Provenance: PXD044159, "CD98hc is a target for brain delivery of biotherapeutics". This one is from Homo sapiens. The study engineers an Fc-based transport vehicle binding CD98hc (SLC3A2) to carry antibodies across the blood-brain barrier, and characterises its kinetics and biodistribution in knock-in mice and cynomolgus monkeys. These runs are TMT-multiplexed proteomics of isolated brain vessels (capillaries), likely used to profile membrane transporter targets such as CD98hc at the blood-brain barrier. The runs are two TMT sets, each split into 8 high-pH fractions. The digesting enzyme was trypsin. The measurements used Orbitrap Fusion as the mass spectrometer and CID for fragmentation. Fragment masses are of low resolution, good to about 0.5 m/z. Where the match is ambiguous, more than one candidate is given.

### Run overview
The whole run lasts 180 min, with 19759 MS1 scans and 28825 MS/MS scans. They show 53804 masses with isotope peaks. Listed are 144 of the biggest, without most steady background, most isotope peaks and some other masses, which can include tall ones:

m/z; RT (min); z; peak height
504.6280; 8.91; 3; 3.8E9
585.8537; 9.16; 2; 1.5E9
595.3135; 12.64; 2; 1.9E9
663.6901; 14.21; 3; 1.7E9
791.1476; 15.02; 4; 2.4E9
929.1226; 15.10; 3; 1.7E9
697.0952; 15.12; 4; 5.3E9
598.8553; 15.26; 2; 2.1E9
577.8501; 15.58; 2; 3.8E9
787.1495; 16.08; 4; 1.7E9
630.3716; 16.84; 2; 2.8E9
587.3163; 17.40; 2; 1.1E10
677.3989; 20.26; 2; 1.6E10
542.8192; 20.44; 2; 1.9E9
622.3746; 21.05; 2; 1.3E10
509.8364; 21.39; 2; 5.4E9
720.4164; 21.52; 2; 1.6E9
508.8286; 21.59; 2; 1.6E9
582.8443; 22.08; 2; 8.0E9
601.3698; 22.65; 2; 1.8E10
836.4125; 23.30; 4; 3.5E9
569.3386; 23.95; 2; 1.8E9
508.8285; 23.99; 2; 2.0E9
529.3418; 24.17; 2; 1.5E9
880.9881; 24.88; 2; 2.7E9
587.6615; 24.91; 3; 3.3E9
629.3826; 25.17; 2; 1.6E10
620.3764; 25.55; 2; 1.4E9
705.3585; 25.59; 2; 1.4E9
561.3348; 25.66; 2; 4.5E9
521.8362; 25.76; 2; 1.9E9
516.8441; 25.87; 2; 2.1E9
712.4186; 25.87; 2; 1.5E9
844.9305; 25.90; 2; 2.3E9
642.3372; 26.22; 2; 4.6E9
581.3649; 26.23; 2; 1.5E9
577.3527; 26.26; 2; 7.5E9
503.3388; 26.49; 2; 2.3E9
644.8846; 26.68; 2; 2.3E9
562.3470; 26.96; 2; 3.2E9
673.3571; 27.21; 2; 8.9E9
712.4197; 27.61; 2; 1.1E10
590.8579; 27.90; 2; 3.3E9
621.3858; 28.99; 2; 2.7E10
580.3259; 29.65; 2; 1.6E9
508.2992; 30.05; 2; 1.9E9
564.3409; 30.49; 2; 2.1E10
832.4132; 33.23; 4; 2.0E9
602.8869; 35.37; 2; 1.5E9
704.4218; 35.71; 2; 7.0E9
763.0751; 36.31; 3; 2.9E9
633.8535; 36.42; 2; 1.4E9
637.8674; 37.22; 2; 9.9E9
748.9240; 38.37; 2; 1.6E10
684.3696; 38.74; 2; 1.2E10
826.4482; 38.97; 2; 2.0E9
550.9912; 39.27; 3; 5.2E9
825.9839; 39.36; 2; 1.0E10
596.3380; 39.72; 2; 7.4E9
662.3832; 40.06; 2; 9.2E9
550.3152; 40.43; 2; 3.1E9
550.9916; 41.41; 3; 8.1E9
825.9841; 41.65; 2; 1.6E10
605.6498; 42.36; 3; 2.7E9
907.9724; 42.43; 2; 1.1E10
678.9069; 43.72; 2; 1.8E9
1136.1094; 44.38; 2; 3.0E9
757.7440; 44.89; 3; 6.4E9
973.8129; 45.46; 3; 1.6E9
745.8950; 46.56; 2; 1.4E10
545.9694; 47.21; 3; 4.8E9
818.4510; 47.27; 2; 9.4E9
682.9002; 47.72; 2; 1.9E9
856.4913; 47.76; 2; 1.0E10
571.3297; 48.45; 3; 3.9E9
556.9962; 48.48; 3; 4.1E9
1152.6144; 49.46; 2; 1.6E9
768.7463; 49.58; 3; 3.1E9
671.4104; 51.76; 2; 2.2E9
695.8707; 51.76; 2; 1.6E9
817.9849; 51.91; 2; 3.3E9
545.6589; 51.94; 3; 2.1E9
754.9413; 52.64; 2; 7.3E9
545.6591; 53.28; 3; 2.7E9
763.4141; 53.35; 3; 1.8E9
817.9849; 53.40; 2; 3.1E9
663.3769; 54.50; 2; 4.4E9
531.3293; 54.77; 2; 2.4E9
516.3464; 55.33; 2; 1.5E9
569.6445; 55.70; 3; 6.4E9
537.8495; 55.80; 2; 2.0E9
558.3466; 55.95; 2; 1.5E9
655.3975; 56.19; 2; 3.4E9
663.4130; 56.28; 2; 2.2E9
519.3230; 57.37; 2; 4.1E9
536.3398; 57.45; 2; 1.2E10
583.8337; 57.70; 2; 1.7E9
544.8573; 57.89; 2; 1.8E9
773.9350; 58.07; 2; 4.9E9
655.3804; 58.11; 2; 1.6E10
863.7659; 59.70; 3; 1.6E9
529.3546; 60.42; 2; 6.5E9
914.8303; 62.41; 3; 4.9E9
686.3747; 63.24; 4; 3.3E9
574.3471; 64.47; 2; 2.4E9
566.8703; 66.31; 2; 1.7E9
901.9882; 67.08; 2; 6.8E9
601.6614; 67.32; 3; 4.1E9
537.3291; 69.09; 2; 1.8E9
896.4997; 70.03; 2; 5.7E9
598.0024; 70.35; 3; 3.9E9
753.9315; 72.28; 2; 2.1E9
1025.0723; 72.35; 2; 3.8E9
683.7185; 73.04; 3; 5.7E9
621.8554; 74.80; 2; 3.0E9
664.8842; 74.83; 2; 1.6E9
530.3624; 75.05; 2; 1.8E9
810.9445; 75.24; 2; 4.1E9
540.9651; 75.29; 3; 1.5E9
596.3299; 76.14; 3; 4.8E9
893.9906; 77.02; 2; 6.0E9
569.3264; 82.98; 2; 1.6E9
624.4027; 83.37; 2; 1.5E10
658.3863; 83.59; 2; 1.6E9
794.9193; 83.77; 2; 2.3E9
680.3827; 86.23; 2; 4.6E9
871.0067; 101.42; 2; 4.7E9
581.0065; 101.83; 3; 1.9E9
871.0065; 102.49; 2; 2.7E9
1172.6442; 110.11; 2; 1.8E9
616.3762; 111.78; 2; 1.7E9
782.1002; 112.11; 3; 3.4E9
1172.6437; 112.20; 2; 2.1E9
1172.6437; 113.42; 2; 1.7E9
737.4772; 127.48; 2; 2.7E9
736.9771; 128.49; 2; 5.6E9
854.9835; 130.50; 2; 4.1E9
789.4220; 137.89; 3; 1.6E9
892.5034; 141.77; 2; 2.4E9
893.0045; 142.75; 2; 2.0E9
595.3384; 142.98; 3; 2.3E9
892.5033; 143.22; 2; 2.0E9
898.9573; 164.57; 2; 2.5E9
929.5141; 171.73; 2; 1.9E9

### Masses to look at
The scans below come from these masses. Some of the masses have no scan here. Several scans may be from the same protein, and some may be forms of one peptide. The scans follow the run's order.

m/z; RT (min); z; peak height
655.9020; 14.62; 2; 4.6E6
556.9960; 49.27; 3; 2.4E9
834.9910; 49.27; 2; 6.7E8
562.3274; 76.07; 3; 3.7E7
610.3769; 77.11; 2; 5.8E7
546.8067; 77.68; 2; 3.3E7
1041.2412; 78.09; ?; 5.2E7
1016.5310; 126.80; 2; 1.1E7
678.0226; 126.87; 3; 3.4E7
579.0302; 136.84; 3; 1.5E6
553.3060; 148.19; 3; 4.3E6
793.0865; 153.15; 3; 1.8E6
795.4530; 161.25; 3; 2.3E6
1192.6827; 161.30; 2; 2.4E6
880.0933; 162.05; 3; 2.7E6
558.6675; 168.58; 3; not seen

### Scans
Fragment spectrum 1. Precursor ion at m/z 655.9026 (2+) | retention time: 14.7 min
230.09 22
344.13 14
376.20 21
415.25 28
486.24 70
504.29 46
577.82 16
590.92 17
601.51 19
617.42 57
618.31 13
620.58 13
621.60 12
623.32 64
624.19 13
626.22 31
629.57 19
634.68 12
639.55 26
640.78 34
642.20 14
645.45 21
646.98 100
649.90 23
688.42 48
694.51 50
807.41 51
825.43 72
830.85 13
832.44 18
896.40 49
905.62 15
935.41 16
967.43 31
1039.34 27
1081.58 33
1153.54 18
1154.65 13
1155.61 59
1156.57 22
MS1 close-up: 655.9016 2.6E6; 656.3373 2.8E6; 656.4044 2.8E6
Explained peaks:
376.20 y1 +K(tmt)
504.29 y2 +Q
617.42 y3 +I
688.42 y4 +A
825.43 y5 +H
896.40 y6 +A
967.43 y7 +A
344.13 b1 +(tmt)-N
415.25 b2 +A
486.24 b3 +A
623.32 b4 +H
807.41 b6 +AI
935.41 b7 +Q
646.98 p-H2O²⁺
618.31 y3 iso1
624.19 b4 iso1
Putative IDs: {"(tmt)-NAAHAIQK(tmt)": "99%"}
From: AP-3 complex subunit beta-1 (AP3B1, O00203)

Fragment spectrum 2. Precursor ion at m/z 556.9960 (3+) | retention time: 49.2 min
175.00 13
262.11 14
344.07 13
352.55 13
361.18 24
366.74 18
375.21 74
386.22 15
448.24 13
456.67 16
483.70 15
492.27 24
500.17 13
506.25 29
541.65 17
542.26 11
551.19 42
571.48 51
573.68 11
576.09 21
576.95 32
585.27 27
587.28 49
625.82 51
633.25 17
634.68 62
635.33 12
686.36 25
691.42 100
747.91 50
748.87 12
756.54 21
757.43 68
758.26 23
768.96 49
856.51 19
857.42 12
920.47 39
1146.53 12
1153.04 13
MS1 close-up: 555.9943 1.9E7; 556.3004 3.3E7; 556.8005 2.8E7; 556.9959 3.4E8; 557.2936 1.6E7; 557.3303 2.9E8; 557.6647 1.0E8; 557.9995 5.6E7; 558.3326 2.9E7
Explained peaks:
175.00 y1 +R
500.17 y4 +VLL
587.28 y5 +S
686.36 y6 +V
344.07 y6²⁺
757.43 y7 +A
920.47 y8 +Y
1146.53 y10 +PE
573.68 y10²⁺
386.22 b1 +(tmt)-R
262.11 b2²⁺ +H
375.21 b4²⁺ +PE
456.67 b5²⁺ +Y
492.27 b6²⁺ +A
541.65 b7²⁺ +V
585.27 b8²⁺ +S
634.68 b9²⁺ +V
691.42 b10²⁺ +L
747.91 b11²⁺ +L
633.25 y11-H2O²⁺
506.25 b2-NH3
625.82 b9-H2O²⁺
483.70 b6-NH3²⁺ or b6-H2O²⁺
551.19 p-H2O³⁺
758.26 y7 iso1
Putative IDs: {"(tmt)-RHPEYAVSVLLR": "99%"}
From: Albumin (ALB, P02769, Bos taurus), a common contaminant

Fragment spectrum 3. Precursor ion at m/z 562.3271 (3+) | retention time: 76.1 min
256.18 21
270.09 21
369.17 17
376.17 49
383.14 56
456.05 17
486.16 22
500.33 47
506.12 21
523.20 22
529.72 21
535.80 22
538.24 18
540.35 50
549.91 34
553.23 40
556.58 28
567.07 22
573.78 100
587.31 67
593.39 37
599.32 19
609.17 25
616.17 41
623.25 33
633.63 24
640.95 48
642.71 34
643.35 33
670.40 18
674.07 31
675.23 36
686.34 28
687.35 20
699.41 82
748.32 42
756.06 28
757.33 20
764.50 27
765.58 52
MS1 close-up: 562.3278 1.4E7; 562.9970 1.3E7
Relative to scan 2, this peptide measures about 15.99 Da heavier. The peaks in common include scan 2's y4, y5, y6 and y7. Shifted by that mass, divided by the ion's charge: that scan's b7²⁺ to 549.91, b8²⁺ to 593.39, b9²⁺ to 642.71, b10²⁺ to 699.41, b11²⁺ to 756.06.
Explained peaks:
500.33 y4
587.31 y5 +S
686.34 y6 +V
757.33 y7 +A
523.20 b2 +(tmt)-RH
765.58 b4 +P(ox)E
549.91 b7²⁺ +YAV
593.39 b8²⁺ +S
642.71 b9²⁺ +V
699.41 b10²⁺ +L
756.06 b11²⁺ +L
270.09 y2-H2O
383.14 b4²⁺ or y3-H2O
556.58 p-H2O³⁺
Putative IDs: {"(tmt)-RHP(ox)EYAVSVLLR": "50%", "(tmt)-RH(ox)PEYAVSVLLR": "20%"}
Too few site-determining ions to place the modification firmly.
From: Albumin (ALB, P02769, Bos taurus), a common contaminant, if the peptide is right

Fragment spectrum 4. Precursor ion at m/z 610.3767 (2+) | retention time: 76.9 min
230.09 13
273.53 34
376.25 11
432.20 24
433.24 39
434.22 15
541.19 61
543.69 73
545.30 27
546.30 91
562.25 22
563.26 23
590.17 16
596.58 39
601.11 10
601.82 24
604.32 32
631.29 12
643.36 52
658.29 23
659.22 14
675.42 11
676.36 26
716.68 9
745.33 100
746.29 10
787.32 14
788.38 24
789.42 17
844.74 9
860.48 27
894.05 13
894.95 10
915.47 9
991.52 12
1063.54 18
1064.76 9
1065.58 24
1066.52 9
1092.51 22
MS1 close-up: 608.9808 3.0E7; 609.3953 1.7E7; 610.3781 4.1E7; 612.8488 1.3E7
Explained peaks:
376.25 y1 +K(tmt)
433.24 y2 +G
562.25 y3 +E
675.42 y4 +I
788.38 y5 +I
432.20 b2 +(tmt)-MA
545.30 b3 +I
787.32 b5 +IE
658.29 b4 or y4-NH3
434.22 y2 iso1
Putative IDs: {"(tmt)-MAIIEGK(tmt)": "99%"}
From: Vascular endothelial growth factor receptor 1 (FLT1, P17948)

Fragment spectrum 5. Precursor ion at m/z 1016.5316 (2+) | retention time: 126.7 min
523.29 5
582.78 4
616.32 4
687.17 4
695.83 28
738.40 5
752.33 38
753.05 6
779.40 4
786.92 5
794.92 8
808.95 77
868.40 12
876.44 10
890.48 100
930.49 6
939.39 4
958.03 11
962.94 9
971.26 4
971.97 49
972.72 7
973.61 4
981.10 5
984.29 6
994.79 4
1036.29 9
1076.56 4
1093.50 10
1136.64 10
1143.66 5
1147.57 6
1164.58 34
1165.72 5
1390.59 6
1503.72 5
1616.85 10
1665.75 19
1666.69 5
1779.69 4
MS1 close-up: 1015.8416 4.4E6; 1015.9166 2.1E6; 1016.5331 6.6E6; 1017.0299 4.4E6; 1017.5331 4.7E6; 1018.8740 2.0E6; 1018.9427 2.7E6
Explained peaks:
868.40 y7
939.39 y8 +A
523.29 b2 +(tmt)-RH
930.49 b5 +PYF
1093.50 b6 +Y
1164.58 b7 +A
582.78 b7²⁺
1390.59 b9 +PE
695.83 b9²⁺
1503.72 b10 +L
752.33 b10²⁺
1616.85 b11 +L
808.95 b11²⁺
890.48 b12²⁺ +Y
971.97 b13²⁺ +Y
1076.56 b6-NH3
1147.57 b7-NH3
962.94 b13-H2O²⁺
1136.64 a7
1165.72 b7 iso1
Putative IDs: {"(tmt)-RHPYFYAPELLYYA": "99%"}
From: Albumin (ALB, P02769, Bos taurus), a common contaminant

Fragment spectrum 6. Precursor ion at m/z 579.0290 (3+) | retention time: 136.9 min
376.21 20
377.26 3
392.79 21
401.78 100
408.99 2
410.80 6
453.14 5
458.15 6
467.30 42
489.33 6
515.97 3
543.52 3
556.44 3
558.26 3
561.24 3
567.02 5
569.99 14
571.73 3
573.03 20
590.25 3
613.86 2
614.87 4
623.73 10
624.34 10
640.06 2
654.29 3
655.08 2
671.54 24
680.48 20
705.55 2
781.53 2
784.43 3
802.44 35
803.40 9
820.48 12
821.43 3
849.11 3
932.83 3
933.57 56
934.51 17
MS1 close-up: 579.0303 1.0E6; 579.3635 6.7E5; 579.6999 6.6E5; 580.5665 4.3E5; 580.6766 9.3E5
Explained peaks:
376.21 y1 +K(tmt)
489.33 y2 +I
802.44 y5 +PDT
556.44 y8²⁺ +PVI
624.34 b4
820.48 b6 +PV
410.80 b6²⁺
933.57 b7 +I
467.30 b7²⁺
515.97 b8²⁺ +P
623.73 b10²⁺ +DT
680.48 b11²⁺ +I
784.43 y5-H2O
614.87 b10-H2O²⁺
671.54 b11-H2O²⁺
401.78 b6-H2O²⁺ or y5²⁺
573.03 p-H2O³⁺
377.26 y1 iso1
803.40 y5 iso1
821.43 b6 iso1
934.51 b7 iso1
Putative IDs: {"(tmt)-PSPLPVIPDTIK(tmt)": "99%"}
From: E3 ubiquitin-protein ligase HUWE1 (HUWE1, Q7Z6Z7)

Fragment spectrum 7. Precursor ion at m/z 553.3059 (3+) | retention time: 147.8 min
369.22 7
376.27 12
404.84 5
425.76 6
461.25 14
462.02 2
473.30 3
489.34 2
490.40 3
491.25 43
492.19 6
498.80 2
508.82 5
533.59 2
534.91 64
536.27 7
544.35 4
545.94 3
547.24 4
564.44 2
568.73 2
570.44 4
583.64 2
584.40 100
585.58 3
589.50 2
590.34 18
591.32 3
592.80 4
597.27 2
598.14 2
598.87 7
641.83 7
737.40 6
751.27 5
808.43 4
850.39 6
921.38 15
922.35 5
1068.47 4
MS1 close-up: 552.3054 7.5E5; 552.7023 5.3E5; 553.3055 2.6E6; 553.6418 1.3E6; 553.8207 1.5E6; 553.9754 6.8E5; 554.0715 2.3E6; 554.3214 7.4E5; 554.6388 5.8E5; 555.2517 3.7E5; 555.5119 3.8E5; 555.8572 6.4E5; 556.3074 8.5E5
Explained peaks:
376.27 y1 +K(tmt)
491.25 y2 +D
590.34 y3 +V
737.40 y4 +F
369.22 y4²⁺
808.43 y5 +A
404.84 y5²⁺
751.27 b4
850.39 b5 +V
425.76 b5²⁺
921.38 b6 +A
461.25 b6²⁺
1068.47 b7 +F
534.91 b7²⁺
584.40 b8²⁺ +V
641.83 b9²⁺ +D
492.19 y2 iso1
591.32 y3 iso1
922.35 b6 iso1
Putative IDs: {"(tmt)-MENFVAFVDK(tmt)": "99%"}
From: Albumin (ALB, P02769, Bos taurus), a common contaminant

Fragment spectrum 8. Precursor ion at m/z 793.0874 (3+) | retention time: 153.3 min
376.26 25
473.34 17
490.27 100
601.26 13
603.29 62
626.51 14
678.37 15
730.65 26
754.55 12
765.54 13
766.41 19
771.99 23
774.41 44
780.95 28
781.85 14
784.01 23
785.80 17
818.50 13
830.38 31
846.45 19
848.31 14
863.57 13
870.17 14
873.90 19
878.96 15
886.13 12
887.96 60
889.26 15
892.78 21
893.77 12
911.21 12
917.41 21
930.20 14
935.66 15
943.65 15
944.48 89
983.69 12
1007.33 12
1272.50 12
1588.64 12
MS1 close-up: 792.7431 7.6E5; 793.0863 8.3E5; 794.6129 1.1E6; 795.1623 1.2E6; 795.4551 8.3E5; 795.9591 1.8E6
Explained peaks:
376.26 y1 +K(tmt)
490.27 y2 +N
603.29 y3 +I
846.45 y5 +GW
730.65 y10²⁺
774.41 y11²⁺ +S
889.26 y13²⁺ +TQ
473.34 b4
601.26 b5 +Q
830.38 b7 +TQ
917.41 b8 +S
1272.50 b11 +PEE
766.41 b13²⁺ +MQ
1588.64 b14 +G
887.96 b15²⁺ +W
944.48 b16²⁺ +I
785.80 b14-H2O²⁺
878.96 b15-H2O²⁺
935.66 b16-H2O²⁺
Putative IDs: {"VLLFQTQSPEEMQGWINK(tmt)": "99%"}
From: PH and SEC7 domain-containing protein 3 (PSD3, Q9NYI0)

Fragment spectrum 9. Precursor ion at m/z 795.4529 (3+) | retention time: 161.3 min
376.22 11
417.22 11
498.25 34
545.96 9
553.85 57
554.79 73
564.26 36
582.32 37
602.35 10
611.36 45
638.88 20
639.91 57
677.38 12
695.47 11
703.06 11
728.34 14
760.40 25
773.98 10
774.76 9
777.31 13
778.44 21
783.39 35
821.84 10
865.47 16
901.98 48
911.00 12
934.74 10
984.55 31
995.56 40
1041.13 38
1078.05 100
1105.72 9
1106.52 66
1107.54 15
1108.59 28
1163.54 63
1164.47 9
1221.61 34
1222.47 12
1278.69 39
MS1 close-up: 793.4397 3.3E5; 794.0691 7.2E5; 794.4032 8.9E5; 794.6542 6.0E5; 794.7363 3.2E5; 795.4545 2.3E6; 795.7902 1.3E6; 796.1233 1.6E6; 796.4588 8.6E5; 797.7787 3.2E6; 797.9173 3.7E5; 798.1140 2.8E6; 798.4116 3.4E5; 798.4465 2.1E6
Explained peaks:
417.22 y3 +IER
564.26 y4 +F
677.38 y5 +L
778.44 y6 +T
865.47 y7 +S
1106.52 y10 +PGS
553.85 y10²⁺
1163.54 y11 +G
582.32 y11²⁺
638.88 y12²⁺ +L
695.47 y13²⁺ +I
728.34 b4
995.56 b7 +PGI
1108.59 b8 +I
1221.61 b9 +L
1278.69 b10 +G
639.91 b10²⁺
911.00 b16²⁺
984.55 b17²⁺ +F
1041.13 b18²⁺ +I
1105.72 b19²⁺ +E
901.98 b16-H2O²⁺
760.40 b13²⁺ or y6-H2O
1107.54 y10 iso1
1164.47 y11 iso1
1222.47 b9 iso1
Putative IDs: {"(tmt)-IQQEPGIILGPGSSTLFIER": "99%"}
From: Vascular endothelial growth factor receptor 1 (FLT1, P17948)

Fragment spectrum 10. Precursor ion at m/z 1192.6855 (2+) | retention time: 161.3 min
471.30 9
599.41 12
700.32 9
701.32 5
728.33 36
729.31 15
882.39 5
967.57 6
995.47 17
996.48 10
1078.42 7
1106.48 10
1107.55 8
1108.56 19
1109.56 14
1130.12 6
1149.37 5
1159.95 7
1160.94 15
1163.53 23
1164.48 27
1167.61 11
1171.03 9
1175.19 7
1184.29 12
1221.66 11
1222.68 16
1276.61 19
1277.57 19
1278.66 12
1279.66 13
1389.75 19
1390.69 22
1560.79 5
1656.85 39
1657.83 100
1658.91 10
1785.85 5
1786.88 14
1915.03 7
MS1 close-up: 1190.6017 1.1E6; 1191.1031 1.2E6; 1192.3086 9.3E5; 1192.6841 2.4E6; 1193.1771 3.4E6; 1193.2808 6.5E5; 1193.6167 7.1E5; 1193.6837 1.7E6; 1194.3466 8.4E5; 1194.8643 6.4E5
Same neutral mass as scan 9, at another charge and at about the same time. Recurring here: that scan's b4, b7, b8, b9, y10 and y11.
Explained peaks:
1106.48 y10
1163.53 y11 +G
1276.61 y12 +L
1389.75 y13 +I
1656.85 y16 +PGI
1785.85 y17 +E
471.30 b2 +(tmt)-IQ
599.41 b3 +Q
728.33 b4 +E
882.39 b6 +PG
995.47 b7 +I
1108.56 b8 +I
1221.66 b9 +L
700.32 a4
967.57 a7
729.31 b4 iso1
996.48 b7 iso1
1107.55 y10 iso1
1109.56 b8 iso1
1277.57 y12 iso1
Putative IDs: {"(tmt)-IQQEPGIILGPGSSTLFIER": "90%"}
From: Vascular endothelial growth factor receptor 1 (FLT1, P17948)

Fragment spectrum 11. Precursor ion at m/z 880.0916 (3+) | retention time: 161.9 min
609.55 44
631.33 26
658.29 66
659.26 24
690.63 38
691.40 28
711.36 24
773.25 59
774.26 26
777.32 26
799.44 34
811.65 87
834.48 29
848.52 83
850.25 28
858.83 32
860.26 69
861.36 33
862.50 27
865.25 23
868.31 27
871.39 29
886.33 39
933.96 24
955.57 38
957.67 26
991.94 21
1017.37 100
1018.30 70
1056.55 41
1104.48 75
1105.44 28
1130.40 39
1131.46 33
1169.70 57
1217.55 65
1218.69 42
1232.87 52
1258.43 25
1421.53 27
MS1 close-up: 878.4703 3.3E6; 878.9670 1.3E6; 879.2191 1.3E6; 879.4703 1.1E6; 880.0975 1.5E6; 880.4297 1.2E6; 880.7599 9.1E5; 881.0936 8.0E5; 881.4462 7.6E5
Explained peaks:
658.29 y4
773.25 y5 +D
886.33 y6 +L
1017.37 y7 +M
1130.40 y8 +I
1258.43 y9 +Q
1421.53 y10 +Y
711.36 y10²⁺
1056.55 y16²⁺
1169.70 y18²⁺ +PE
777.32 b5
1104.48 b8 +TPE
1217.55 b9 +I
609.55 b9²⁺
690.63 b10²⁺ +Y
811.65 b12²⁺ +QI
933.96 b14²⁺ +ML
1232.87 b18²⁺
868.31 y6-H2O
659.26 y4 iso1
774.26 y5 iso1
1018.30 y7 iso1
1105.44 b8 iso1
1131.46 y8 iso1
1218.69 b9 iso1
Putative IDs: {"(tmt)-APEYSTPEIYQIMLDC(cam)WHR": "99%"}
From: Vascular endothelial growth factor receptor 1 (FLT1, P17948)

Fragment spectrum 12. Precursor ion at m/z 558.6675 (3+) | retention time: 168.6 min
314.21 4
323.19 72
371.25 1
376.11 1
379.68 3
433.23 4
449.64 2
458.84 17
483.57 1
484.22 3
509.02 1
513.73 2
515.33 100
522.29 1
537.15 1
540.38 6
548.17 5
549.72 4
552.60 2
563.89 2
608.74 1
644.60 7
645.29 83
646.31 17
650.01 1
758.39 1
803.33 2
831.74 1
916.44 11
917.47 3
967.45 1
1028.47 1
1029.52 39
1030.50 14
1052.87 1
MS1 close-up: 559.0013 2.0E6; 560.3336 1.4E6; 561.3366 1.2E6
Explained peaks:
433.23 y2 +GK(tmt)
548.17 y3 +D
645.29 y4 +P
323.19 y4²⁺
758.39 y5 +I
379.68 y5²⁺
803.33 b5
916.44 b6 +L
458.84 b6²⁺
1029.52 b7 +I
515.33 b7²⁺
646.31 y4 iso1
917.47 b6 iso1
1030.50 b7 iso1
Putative IDs: {"(tmt)-FPLDTLIPDGK(tmt)": "99%"}
From: Vascular endothelial growth factor receptor 1 (FLT1, P17948)

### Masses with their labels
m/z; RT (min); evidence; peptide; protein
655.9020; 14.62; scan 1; (tmt)-NAAHAIQK(tmt); AP3B1
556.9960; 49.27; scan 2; (tmt)-RHPEYAVSVLLR; ALB of Bos taurus, a contaminant
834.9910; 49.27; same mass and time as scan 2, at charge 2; (tmt)-RHPEYAVSVLLR; ALB of Bos taurus, a contaminant
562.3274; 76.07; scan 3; (tmt)-RHP(ox)EYAVSVLLR (uncertain); ALB of Bos taurus, a contaminant, if the peptide is right
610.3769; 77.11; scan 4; (tmt)-MAIIEGK(tmt); FLT1
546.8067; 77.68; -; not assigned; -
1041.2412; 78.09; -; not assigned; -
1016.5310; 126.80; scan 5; (tmt)-RHPYFYAPELLYYA; ALB of Bos taurus, a contaminant
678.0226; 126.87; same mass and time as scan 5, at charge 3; (tmt)-RHPYFYAPELLYYA; ALB of Bos taurus, a contaminant
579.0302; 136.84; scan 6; (tmt)-PSPLPVIPDTIK(tmt); HUWE1
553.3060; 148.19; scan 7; (tmt)-MENFVAFVDK(tmt); ALB of Bos taurus, a contaminant
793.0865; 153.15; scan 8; VLLFQTQSPEEMQGWINK(tmt); PSD3
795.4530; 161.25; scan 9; (tmt)-IQQEPGIILGPGSSTLFIER; FLT1
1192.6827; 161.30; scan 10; (tmt)-IQQEPGIILGPGSSTLFIER; FLT1
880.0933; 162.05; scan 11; (tmt)-APEYSTPEIYQIMLDC(cam)WHR; FLT1
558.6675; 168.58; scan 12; (tmt)-FPLDTLIPDGK(tmt); FLT1

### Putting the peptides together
- Scans 2, 5 and 7: 3 peptides of Albumin (ALB, P02769, Bos taurus), a common contaminant. These scans cover residues 168-181, 360-371 and 571-580 of its 607 residues. Scan 3 may belong here too.
- Scans 4, 9, 10, 11 and 12: 4 peptides of Vascular endothelial growth factor receptor 1 (FLT1, P17948). These scans cover residues 172-182, 509-515, 701-720 and 1121-1139 of its 1338 residues.